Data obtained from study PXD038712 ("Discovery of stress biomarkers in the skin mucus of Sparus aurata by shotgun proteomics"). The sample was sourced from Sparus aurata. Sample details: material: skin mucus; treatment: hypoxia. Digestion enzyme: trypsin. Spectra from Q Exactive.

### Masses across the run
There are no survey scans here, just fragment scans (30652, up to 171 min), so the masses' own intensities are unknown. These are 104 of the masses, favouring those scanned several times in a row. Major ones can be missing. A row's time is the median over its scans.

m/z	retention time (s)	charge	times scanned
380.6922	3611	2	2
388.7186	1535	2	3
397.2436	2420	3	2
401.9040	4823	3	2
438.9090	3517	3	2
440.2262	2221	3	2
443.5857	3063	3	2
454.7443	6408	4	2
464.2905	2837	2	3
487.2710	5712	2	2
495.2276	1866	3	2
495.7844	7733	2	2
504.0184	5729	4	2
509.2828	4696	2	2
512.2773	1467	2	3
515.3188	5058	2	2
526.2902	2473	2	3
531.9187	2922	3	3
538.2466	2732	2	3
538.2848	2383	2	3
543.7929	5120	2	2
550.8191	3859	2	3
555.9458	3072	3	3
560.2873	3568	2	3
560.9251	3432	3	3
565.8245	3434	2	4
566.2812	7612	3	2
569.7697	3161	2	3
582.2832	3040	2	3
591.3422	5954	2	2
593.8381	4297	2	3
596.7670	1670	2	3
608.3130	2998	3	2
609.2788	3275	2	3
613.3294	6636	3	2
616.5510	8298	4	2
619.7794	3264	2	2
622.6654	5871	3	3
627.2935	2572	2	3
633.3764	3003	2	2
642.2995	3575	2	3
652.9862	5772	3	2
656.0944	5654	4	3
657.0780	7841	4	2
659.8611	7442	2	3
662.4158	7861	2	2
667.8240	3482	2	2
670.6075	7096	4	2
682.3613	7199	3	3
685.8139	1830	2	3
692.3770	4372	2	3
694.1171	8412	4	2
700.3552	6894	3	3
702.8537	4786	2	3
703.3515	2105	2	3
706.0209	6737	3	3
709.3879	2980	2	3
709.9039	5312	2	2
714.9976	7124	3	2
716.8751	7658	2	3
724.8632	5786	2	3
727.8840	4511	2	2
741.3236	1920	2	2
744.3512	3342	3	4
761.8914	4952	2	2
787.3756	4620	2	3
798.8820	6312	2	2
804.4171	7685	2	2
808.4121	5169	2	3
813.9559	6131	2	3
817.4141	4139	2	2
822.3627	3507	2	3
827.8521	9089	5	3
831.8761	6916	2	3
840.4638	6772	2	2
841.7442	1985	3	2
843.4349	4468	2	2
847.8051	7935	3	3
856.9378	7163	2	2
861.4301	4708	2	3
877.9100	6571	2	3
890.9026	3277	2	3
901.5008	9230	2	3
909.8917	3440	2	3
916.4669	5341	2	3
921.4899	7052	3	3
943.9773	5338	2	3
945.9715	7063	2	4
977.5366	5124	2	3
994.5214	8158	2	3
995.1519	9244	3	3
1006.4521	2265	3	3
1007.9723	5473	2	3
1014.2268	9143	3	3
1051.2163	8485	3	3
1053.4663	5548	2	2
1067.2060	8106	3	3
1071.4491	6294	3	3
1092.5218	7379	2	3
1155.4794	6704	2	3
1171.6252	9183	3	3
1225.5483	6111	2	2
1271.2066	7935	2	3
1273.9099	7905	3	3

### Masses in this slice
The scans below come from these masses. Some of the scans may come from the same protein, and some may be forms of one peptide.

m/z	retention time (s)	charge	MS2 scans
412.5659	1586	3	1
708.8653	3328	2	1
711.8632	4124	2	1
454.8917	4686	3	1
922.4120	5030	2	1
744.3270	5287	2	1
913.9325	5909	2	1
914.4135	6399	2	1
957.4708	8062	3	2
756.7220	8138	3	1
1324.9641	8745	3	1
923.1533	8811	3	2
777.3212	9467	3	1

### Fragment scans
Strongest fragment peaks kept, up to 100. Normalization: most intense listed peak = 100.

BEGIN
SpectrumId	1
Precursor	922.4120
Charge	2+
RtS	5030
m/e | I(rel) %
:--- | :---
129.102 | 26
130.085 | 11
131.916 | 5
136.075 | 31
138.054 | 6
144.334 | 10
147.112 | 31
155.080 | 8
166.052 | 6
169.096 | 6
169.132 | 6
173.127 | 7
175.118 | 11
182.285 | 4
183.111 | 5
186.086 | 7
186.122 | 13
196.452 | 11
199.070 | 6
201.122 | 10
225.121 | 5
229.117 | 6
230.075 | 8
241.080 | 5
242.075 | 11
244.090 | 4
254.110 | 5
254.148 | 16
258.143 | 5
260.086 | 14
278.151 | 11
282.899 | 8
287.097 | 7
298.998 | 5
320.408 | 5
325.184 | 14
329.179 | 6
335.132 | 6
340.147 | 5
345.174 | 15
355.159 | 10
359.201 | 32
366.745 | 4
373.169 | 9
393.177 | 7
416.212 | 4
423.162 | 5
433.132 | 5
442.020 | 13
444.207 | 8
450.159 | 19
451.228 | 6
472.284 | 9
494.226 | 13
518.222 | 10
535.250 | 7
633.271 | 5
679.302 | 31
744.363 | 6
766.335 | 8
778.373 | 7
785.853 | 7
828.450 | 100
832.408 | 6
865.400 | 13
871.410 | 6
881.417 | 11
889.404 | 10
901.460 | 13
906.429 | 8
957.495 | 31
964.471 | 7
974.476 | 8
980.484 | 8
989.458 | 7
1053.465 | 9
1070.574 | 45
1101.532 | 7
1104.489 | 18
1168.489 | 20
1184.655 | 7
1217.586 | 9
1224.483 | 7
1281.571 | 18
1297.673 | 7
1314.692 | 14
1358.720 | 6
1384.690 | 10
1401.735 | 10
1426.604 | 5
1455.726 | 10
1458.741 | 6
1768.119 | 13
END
Hits:
1. YGNDLLDM[Oxidation]QVGQTDMK - 99%
Identified fragments:
147.112 y1
278.151 y2
393.177 y3
494.226 y4
679.302 y6
778.373 y7
906.429 y8
1053.465 y9
1168.489 y10
1281.571 y11
335.132 b3
450.159 b4
129.102 y1-H2O
130.085 y1-NH3
889.404 y8-NH3
1104.489 y10-CH4SO
433.132 b4-NH3
287.097 GND internal
136.075 immonium Y

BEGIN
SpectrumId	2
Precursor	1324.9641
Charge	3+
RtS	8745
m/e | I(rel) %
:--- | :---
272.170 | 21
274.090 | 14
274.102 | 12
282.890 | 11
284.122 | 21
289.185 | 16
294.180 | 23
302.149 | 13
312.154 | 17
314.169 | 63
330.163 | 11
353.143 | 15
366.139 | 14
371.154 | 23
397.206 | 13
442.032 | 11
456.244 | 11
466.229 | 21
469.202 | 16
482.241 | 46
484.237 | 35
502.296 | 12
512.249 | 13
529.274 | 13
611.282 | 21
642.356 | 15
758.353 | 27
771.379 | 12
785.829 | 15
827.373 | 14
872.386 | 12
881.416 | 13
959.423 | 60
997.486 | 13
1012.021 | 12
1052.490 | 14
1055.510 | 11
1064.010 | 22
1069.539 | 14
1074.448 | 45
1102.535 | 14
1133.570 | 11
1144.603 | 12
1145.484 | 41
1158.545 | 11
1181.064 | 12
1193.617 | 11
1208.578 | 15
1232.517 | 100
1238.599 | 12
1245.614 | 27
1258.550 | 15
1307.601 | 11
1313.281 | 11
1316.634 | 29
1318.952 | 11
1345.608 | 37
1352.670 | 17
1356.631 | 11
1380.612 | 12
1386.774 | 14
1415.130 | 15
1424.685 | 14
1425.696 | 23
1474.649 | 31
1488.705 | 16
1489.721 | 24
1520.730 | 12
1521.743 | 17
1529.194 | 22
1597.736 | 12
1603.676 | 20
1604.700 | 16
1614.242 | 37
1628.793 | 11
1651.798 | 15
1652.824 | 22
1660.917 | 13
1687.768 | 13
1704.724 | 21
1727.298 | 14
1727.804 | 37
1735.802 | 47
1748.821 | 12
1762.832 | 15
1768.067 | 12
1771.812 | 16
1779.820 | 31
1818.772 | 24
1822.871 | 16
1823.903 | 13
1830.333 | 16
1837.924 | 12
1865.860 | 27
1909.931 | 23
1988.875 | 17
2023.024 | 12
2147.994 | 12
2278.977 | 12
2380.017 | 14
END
Hits:
1. IEATSPFGLN[Deamidated]IALEHTGMTGINTEEISADSNFEGMFK - 95%
Identified fragments:
294.180 y2
482.241 y4
611.282 y5
758.353 y6
872.386 y7
959.423 y8
1074.448 y9
1145.484 y10
1232.517 y11
1345.608 y12
1474.649 y13
1603.676 y14
1704.724 y15
1818.772 y16
1988.875 y18
1258.550 y23++
1415.130 y26++
1529.194 y28++
1614.242 y30++
1687.768 y31++
1779.820 y33++
1830.333 y34++
1865.860 y35++
314.169 b3
1727.298 y32-H2O++
397.206 b4-H2O
484.237 b5-H2O
1318.952 p-H2O+++
274.102 SAD internal
302.149 PFG internal
312.154 EIS-H2O internal
330.163 EIS internal
1727.804 y32-H2O++ 13C

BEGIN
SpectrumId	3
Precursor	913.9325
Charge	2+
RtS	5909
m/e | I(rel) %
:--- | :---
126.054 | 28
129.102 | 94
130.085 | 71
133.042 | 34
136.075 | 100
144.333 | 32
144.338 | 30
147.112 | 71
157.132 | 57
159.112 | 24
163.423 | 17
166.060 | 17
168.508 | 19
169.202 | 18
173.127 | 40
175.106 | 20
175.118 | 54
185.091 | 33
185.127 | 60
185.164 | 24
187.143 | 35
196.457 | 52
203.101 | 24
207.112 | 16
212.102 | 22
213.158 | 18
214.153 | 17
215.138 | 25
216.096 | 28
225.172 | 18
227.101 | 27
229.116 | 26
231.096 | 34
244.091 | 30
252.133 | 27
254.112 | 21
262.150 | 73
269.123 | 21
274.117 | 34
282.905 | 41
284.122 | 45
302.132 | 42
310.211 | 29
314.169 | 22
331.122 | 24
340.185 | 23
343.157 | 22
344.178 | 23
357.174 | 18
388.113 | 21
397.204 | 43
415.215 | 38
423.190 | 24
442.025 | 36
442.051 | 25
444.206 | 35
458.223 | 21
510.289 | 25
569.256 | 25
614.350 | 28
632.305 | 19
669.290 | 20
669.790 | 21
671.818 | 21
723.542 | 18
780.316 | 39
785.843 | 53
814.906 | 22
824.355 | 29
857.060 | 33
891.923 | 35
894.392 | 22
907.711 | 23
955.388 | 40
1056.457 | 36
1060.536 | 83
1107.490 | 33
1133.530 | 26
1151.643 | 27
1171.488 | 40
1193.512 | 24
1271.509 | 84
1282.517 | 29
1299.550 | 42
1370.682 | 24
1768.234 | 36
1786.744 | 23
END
Hits:
1. IAETLQDYINNEEM[Oxidation]K - 90%
Identified fragments:
147.112 y1
423.190 y3
780.316 y6
1056.457 y8
1171.488 y9
1299.550 y10
185.127 b2
314.169 b3
415.215 b4
129.102 y1-H2O
130.085 y1-NH3
1107.490 y9-CH4SO
1282.517 y10-NH3
397.204 b4-H2O
510.289 b5-H2O
157.132 a2
284.122 AET-H2O internal
302.132 AET internal
344.178 ETL internal
357.174 LQD internal
458.223 TLQD internal
136.075 immonium Y
Likely co-fragmented peptide: ITDNIGC[Carbamidomethyl]VMSGMTADSR, 2+, precursor 914.40. Ions: y1 175.118, b2 215.138, y2 262.150, b4 444.206, y8 824.355, y9 955.388, y12 1271.509

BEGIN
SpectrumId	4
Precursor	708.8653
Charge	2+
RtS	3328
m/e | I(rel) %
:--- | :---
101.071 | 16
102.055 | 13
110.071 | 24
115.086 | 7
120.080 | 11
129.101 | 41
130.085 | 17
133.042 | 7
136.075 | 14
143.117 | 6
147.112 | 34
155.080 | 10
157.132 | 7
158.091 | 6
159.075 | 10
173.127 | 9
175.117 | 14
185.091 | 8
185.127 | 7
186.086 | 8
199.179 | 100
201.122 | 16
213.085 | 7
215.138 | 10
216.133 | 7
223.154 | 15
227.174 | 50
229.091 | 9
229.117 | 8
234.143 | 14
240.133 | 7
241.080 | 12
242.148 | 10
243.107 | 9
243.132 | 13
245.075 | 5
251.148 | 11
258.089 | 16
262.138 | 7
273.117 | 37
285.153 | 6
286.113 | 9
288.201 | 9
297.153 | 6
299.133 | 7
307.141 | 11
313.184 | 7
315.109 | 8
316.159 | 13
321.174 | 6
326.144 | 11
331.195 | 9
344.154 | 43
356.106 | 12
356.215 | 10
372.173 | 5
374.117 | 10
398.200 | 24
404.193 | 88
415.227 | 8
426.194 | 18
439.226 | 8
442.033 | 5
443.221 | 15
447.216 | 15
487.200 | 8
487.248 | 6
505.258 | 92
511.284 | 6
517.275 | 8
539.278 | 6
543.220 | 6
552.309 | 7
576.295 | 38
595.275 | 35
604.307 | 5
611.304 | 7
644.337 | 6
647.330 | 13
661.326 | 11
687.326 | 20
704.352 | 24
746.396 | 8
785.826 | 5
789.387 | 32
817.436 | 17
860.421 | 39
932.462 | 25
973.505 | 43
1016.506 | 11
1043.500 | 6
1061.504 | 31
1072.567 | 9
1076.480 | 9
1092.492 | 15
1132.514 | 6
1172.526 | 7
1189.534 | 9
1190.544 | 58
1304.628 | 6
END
Hits:
1. LLEEDIQAPSSSK - 99%
Identified fragments:
147.112 y1
234.143 y2
321.174 y3
505.258 y5
576.295 y6
704.352 y7
817.436 y8
932.462 y9
1061.504 y10
1190.544 y11
227.174 b2
356.215 b3
129.101 y1-H2O
130.085 y1-NH3
216.133 y2-H2O
487.248 y5-H2O
687.326 y7-NH3
1043.500 y10-H2O
1172.526 y11-H2O
199.179 a2
297.153 QAP internal
313.184 IQA internal
356.106 EED-H2O internal
372.173 LEE internal
374.117 EED internal
487.200 LEED internal
101.071 immonium Q
102.055 immonium E

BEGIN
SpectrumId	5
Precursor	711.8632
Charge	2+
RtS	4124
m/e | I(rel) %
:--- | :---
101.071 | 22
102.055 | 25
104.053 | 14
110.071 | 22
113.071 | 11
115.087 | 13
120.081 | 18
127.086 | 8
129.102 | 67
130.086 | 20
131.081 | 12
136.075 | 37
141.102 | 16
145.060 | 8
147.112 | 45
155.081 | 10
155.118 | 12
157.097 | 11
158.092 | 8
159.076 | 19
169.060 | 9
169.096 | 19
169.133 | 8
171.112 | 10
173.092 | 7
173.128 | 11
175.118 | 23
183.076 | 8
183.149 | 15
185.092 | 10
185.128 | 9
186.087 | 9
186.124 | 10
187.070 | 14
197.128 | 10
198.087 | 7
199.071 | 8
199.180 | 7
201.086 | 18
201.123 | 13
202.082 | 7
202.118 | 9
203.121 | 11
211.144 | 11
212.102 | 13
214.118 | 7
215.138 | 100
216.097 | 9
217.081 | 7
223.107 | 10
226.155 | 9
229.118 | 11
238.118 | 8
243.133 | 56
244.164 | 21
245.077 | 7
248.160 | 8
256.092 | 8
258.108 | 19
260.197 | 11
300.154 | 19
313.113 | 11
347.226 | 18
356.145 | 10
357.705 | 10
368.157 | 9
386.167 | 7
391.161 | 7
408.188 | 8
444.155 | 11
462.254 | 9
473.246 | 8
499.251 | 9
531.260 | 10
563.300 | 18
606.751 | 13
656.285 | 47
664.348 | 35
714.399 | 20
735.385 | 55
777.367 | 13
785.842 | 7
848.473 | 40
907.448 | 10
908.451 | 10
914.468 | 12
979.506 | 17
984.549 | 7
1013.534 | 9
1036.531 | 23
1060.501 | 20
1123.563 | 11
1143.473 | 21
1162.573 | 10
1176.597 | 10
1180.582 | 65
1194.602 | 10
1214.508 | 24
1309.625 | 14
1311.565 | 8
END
Hits:
1. IEGSGMLATTDSIK - 99%
Identified fragments:
147.112 y1
260.197 y2
347.226 y3
462.254 y4
563.300 y5
664.348 y6
735.385 y7
848.473 y8
979.506 y9
1036.531 y10
1123.563 y11
1180.582 y12
1309.625 y13
243.133 b2
300.154 b3
129.102 y1-H2O
130.086 y1-NH3
1162.573 y12-H2O
215.138 a2
202.082 GSG internal
102.055 immonium E
104.053 immonium M

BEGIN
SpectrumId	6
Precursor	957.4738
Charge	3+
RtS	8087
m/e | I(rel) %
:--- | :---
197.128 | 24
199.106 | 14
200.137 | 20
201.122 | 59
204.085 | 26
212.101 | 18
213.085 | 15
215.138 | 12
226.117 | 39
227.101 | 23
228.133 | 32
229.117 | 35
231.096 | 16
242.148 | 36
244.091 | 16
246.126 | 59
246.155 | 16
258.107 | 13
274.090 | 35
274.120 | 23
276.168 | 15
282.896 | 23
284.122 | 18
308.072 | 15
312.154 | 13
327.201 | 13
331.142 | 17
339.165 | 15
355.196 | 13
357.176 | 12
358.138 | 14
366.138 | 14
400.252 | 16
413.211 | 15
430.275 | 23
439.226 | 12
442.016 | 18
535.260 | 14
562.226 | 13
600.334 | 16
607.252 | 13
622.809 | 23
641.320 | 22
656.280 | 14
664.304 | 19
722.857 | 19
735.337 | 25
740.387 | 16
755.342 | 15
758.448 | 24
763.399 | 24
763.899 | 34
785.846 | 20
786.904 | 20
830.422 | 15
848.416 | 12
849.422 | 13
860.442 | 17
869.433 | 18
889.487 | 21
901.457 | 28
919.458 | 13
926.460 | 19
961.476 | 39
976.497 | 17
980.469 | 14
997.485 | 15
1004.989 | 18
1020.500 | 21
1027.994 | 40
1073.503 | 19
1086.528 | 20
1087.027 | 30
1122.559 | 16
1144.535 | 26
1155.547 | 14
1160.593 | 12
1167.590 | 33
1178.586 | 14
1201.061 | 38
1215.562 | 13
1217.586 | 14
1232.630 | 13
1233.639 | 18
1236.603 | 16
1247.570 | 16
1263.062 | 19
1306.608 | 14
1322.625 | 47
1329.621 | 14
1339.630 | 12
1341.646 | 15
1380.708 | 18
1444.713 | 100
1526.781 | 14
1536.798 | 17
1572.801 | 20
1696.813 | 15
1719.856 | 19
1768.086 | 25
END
Hits:
1. IDLQNDYSAMFKPDSQQMNTLALAR - 85%
Identified fragments:
246.155 y2
430.275 y4
758.448 y7
889.487 y8
1232.630 y11
1444.713 y13
722.857 y13++
1572.801 y14
786.904 y14++
1719.856 y15
860.442 y15++
961.476 y17++
1004.989 y18++
1086.528 y19++
1201.061 y21++
229.117 b2
1247.570 b22-H2O++
1339.630 b24-H2O++
201.122 a2
357.176 DLQ internal
1087.027 y19++ 13C
1233.639 y11 13C

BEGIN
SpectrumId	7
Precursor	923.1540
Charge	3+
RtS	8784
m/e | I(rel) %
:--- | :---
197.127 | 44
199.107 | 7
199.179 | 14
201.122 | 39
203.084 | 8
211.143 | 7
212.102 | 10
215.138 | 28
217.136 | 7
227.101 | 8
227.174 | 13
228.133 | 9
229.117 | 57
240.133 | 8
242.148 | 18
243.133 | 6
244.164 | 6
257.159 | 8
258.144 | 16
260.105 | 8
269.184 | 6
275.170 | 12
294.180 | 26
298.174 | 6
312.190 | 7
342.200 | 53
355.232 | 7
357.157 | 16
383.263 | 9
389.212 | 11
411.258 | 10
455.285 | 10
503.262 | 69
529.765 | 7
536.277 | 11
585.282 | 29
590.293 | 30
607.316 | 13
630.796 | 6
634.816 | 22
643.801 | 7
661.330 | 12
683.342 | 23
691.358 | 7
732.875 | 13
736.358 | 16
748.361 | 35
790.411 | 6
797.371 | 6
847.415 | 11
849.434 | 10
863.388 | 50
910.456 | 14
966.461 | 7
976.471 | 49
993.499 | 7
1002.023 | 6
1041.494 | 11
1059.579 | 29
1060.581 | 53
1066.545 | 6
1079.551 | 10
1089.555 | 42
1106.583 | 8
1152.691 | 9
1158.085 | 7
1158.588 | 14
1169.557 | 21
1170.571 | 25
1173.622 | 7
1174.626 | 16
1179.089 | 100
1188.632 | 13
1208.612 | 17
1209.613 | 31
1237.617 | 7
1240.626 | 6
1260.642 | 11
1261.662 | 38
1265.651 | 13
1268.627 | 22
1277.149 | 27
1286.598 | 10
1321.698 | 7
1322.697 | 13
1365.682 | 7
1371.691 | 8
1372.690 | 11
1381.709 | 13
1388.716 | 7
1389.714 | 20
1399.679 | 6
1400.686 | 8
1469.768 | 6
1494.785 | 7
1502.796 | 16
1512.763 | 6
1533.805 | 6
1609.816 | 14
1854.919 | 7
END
Hits:
1. LTPVPEEGREVLMQVLLDSASPMQK - 99%
Identified fragments:
275.170 y2
503.262 y4
590.293 y5
661.330 y6
748.361 y7
863.388 y8
976.471 y9
1089.555 y10
1188.632 y11
1179.089 y21++
1277.149 y23++
215.138 b2
312.190 b3
411.258 b4
790.411 b14++
257.159 y2-H2O
258.144 y2-NH3
536.277 y10-H2O++
1170.571 y21-NH3++
1268.627 y23-NH3++
197.127 b2-H2O
294.180 b3-H2O
1002.023 b18-NH3++
383.263 a4
298.174 TPV internal
342.200 EVL internal
357.157 PMQ internal
Likely co-fragmented peptide: MLNEDELRDAVLLVFANKQDLPNAMNAAEVTDK, 4+, precursor 922.72. Ions: y8 847.415, b11 1286.598, b12 1399.679, b13 1512.763

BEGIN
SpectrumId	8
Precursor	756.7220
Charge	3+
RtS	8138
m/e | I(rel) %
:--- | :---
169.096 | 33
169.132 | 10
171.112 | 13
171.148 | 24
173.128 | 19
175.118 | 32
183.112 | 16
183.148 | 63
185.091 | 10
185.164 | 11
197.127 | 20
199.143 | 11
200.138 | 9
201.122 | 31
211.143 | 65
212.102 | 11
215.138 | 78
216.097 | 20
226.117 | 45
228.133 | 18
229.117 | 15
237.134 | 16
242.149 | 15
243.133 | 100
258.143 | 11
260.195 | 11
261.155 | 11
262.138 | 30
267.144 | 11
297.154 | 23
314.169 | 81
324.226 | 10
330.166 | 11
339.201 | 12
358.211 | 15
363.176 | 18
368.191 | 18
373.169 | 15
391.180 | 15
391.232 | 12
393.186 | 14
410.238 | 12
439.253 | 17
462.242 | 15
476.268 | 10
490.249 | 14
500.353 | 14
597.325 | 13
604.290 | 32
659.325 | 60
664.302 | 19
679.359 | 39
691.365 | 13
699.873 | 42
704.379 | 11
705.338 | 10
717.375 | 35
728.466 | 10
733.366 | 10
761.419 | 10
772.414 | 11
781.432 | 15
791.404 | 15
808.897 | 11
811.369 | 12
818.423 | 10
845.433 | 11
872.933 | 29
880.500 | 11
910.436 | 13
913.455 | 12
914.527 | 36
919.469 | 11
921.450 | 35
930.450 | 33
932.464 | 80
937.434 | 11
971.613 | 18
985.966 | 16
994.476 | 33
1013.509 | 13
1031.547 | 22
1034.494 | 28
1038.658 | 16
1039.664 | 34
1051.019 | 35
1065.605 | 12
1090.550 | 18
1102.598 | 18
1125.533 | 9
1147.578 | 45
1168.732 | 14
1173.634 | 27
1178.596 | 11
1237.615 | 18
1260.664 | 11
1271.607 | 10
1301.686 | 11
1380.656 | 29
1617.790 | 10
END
Hits:
1. LEALPQHVSDFVSQLNVEDK - 99%
Identified fragments:
262.138 y2
391.180 y3
490.249 y4
604.290 y5
717.375 y6
845.433 y7
932.464 y8
1178.596 y10
1380.656 y12
808.897 y14++
921.450 y16++
1013.509 y18++
243.133 b2
314.169 b3
1090.550 b10
1237.615 b11
373.169 y3-H2O
215.138 a2
339.201 LPQ internal
363.176 PQH internal
410.238 ALPQ internal
462.242 PQHV internal
664.302 PQHVSD internal

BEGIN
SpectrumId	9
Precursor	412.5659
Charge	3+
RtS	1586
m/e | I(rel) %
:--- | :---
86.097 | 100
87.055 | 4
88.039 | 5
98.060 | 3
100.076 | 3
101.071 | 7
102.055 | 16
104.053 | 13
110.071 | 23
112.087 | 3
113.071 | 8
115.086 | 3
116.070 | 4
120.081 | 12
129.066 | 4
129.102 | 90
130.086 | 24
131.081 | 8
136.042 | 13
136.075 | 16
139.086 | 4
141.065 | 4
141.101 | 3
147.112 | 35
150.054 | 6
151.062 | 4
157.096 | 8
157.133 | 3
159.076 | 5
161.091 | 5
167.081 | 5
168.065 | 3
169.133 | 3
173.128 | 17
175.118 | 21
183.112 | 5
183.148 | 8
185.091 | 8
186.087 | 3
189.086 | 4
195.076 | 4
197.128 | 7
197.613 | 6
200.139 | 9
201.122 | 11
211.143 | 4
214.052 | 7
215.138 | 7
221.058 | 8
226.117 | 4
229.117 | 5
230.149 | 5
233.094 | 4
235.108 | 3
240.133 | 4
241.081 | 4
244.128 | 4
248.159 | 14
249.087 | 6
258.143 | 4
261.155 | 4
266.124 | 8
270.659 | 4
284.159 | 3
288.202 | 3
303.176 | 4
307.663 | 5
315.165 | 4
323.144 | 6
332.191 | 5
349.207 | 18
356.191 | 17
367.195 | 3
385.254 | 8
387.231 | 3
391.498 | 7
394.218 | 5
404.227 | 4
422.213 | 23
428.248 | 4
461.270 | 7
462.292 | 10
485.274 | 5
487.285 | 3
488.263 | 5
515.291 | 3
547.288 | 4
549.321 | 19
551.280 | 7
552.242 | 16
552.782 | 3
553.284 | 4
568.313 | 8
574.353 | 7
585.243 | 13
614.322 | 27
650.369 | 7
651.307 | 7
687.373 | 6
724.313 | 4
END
Hits:
1. AKLDGTTSLTTK - 99%
Identified fragments:
147.112 y1
248.159 y2
349.207 y3
462.292 y4
549.321 y5
650.369 y6
200.139 b2
428.248 b4
485.274 b5
129.102 y1-H2O
130.086 y1-NH3
230.149 y2-H2O
116.070 y2-NH3++
183.112 b2-NH3
86.097 immonium L/I
88.039 immonium D

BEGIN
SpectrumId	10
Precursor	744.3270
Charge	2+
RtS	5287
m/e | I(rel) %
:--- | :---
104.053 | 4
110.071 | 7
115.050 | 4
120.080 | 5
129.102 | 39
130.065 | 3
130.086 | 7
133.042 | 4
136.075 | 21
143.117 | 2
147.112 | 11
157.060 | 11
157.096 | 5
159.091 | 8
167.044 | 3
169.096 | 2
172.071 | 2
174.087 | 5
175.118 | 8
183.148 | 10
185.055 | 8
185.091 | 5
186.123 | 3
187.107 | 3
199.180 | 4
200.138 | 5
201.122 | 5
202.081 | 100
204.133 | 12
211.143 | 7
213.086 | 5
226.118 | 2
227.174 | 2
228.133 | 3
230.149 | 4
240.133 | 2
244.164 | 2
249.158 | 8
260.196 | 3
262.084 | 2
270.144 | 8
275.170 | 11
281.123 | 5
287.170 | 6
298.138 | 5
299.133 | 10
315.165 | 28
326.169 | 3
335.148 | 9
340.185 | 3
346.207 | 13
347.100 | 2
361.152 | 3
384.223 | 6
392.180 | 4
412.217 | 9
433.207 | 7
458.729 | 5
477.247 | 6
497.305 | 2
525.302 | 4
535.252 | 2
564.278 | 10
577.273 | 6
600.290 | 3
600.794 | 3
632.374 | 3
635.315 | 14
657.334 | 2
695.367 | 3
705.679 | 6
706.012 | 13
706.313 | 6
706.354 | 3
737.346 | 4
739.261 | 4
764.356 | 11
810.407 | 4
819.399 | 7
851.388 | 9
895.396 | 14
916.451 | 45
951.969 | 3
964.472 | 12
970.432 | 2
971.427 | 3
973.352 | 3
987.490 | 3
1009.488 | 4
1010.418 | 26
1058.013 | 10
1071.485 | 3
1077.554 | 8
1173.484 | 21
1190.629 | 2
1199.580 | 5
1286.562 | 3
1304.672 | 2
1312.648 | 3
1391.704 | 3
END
Hits:
1. SNLYDMEASMAAGK - 99%
Identified fragments:
147.112 y1
204.133 y2
275.170 y3
346.207 y4
477.247 y5
564.278 y6
635.315 y7
764.356 y8
895.396 y9
1010.418 y10
1173.484 y11
1286.562 y12
202.081 b2
315.165 b3
129.102 y1-H2O
130.086 y1-NH3
186.123 y2-H2O
187.107 y2-NH3
185.055 b2-NH3
298.138 b3-NH3
174.087 a2
287.170 a3
200.138 NL-CO internal
228.133 NL internal
361.152 ASMA internal
392.180 LYD internal
104.053 immonium M
136.075 immonium Y
Likely co-fragmented peptide: IPDLDRNVC[Carbamidomethyl]TKPLEIEC[Carbamidomethyl]R, 3+, precursor 743.38. Ions: y1 175.118, b2 211.143, b3 326.169, y2 335.148, y4 577.273, y5 706.313, y6 819.399, y7 916.451

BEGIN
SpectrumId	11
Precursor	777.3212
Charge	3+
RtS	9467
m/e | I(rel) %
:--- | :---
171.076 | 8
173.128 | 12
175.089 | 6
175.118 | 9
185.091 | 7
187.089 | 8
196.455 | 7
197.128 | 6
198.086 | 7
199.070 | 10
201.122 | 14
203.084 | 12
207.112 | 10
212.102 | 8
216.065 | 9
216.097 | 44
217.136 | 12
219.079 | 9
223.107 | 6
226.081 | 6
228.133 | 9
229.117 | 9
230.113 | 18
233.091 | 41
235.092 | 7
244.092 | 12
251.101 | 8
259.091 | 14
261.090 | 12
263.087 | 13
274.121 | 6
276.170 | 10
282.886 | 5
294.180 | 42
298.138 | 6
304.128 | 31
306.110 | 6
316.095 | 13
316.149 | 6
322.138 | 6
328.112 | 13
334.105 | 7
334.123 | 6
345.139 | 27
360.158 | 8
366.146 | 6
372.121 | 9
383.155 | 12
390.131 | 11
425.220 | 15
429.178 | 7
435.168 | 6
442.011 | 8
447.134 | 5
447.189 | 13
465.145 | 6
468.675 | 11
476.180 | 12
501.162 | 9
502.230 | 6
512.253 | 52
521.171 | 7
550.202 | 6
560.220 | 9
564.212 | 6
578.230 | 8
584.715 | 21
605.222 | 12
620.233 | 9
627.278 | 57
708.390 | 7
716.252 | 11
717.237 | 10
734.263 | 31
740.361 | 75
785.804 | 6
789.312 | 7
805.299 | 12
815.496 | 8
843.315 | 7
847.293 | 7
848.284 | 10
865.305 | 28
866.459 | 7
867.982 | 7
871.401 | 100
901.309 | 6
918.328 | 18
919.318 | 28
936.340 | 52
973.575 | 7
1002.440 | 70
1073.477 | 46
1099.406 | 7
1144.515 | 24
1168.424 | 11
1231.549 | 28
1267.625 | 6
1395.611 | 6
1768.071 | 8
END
Hits:
1. TNEMEEMAYSAAMMIDSMFK - 99%
Identified fragments:
294.180 y2
425.220 y3
512.253 y4
627.278 y5
740.361 y6
871.401 y7
1002.440 y8
1073.477 y9
1144.515 y10
1231.549 y11
216.097 b2
345.139 b3
476.180 b4
605.222 b5
734.263 b6
865.305 b7
936.340 b8
1099.406 b9
276.170 y2-H2O
198.086 b2-H2O
199.070 b2-NH3
328.112 b3-NH3
716.252 b6-H2O
717.237 b6-NH3
847.293 b7-H2O
848.284 b7-NH3
918.328 b8-H2O
919.318 b8-NH3
1168.424 b10-H2O
175.089 MA-CO internal
201.122 ID-CO internal
203.084 MA internal
212.102 SAA-H2O internal
219.079 SM internal
223.107 YS-CO internal
226.081 NE-H2O internal
229.117 ID internal
230.113 SAA internal
233.091 YS-H2O internal
235.092 MM-CO internal
244.092 NE internal
251.101 YS internal
259.091 EE internal
261.090 EM internal
263.087 MM internal
274.121 AAM internal
298.138 IDS-H2O internal
304.128 AYS-H2O internal
316.095 DSM-H2O internal
316.149 IDS internal
322.138 AYS internal
334.105 DSM internal
334.123 AMM internal
360.158 MID internal
366.146 MAY internal
372.121 EME-H2O internal
390.131 EME internal
447.189 MIDS internal
521.171 MEEM internal

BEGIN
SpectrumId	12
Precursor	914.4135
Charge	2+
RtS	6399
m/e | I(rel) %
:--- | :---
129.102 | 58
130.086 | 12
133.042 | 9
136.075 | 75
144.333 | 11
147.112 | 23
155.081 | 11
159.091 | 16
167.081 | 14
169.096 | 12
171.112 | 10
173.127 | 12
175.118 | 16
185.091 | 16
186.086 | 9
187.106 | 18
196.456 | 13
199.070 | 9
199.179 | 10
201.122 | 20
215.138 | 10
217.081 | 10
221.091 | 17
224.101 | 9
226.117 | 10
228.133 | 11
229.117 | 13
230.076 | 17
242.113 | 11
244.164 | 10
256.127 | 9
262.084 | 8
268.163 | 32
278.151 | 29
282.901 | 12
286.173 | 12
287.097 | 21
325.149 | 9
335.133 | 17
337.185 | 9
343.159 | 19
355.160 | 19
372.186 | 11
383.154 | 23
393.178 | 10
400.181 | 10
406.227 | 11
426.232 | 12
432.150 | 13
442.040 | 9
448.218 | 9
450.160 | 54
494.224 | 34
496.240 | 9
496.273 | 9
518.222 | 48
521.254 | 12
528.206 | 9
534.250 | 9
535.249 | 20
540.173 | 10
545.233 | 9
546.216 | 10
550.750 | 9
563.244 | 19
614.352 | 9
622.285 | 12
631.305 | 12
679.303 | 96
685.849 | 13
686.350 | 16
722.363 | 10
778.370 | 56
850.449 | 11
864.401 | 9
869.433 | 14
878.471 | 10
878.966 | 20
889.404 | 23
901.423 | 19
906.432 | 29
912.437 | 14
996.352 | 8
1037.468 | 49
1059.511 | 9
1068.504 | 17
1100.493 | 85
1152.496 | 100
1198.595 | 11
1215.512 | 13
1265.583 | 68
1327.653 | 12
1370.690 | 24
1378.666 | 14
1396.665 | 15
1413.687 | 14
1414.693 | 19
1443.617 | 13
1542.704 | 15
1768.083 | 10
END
Relative to scan 1, the neutral mass is about 16.00 Da lighter. Shared peaks include that scan's b4, y1, y2, y3, y4, y6, y7 and y8. Moved by the same mass: that scan's y9 to 1037.468, y10 to 1152.496, y11 to 1265.583.
Hits:
1. YGNDLLDMQVGQTDMK - 99%
Identified fragments:
147.112 y1
278.151 y2
393.178 y3
494.224 y4
622.285 y5
679.303 y6
778.370 y7
906.432 y8
1037.468 y9
1152.496 y10
1265.583 y11
1378.666 y12
221.091 b2
335.133 b3
450.160 b4
563.244 b5
129.102 y1-H2O
130.086 y1-NH3
889.404 y8-NH3
432.150 b4-H2O
545.233 b5-H2O
546.216 b5-NH3
535.249 a5
287.097 GND internal
343.159 NDL internal
400.181 GNDL internal
136.075 immonium Y

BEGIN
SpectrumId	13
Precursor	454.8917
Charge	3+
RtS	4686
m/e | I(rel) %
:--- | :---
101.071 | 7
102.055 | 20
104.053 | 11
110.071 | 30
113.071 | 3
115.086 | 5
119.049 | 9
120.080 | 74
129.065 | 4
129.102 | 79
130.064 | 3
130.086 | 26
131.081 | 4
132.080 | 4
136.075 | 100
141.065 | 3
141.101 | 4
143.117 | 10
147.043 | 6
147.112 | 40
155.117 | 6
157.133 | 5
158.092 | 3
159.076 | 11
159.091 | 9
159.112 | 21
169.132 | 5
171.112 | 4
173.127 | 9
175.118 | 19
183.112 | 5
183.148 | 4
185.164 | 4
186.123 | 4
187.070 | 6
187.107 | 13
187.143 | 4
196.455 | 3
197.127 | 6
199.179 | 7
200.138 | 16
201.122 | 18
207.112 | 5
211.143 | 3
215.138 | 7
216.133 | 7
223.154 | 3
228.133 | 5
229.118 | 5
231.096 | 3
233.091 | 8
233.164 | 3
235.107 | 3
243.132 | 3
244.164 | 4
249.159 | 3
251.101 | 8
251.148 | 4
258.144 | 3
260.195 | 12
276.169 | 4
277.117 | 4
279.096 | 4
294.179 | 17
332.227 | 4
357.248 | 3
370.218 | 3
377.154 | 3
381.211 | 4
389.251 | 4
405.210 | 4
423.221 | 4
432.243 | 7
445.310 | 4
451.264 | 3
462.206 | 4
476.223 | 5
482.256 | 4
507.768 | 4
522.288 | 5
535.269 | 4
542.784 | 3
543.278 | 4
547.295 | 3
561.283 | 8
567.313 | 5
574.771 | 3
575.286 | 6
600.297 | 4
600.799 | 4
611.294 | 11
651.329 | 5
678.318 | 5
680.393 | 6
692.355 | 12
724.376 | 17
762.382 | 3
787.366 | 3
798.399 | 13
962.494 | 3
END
Hits:
1. YDASKFEVEFK - 99%
Identified fragments:
147.112 y1
294.179 y2
423.221 y3
522.288 y4
651.329 y5
798.399 y6
542.784 y9++
600.297 y10++
279.096 b2
129.102 y1-H2O
130.086 y1-NH3
276.169 y2-H2O
405.210 y3-H2O
462.206 b8-NH3++
251.101 a2
102.055 immonium E
120.080 immonium F
136.075 immonium Y
600.799 y10++ 13C

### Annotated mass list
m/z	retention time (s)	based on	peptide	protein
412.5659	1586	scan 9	AKLDGTTSLTTK	apobb.1
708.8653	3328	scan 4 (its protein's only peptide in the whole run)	LLEEDIQAPSSSK	PAF1 (rests on one peptide)
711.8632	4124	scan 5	IEGSGMLATTDSIK	apobb.1
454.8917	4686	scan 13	YDASKFEVEFK	apobb.1
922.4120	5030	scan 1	YGNDLLDM[Oxidation]QVGQTDMK	apobb.1
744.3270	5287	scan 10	SNLYDMEASMAAGK	apobb.1
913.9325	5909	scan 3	IAETLQDYINNEEM[Oxidation]K	apobb.1
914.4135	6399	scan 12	YGNDLLDMQVGQTDMK	apobb.1
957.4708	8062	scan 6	IDLQNDYSAMFKPDSQQMNTLALAR	apobb.1
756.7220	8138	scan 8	LEALPQHVSDFVSQLNVEDK	apobb.1
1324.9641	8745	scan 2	IEATSPFGLN[Deamidated]IALEHTGMTGINTEEISADSNFEGMFK	apobb.1
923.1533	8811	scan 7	LTPVPEEGREVLMQVLLDSASPMQK	apobb.1
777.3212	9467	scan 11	TNEMEEMAYSAAMMIDSMFK	apobb.1

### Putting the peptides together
- Scans 1, 2, 3, 5, 6, 7, 8, 9, 10, 11, 12 and 13: 11 peptides of Vitellogenin domain-containing protein (apobb.1, A0A671W5I3). These scans cover residues 504-528, 750-769, 1131-1141, 1160-1175, 1284-1297, 1324-1337, 1373-1409, 1928-1942, 1945-1964, 2857-2881 and 3031-3042 of its 3765 residues.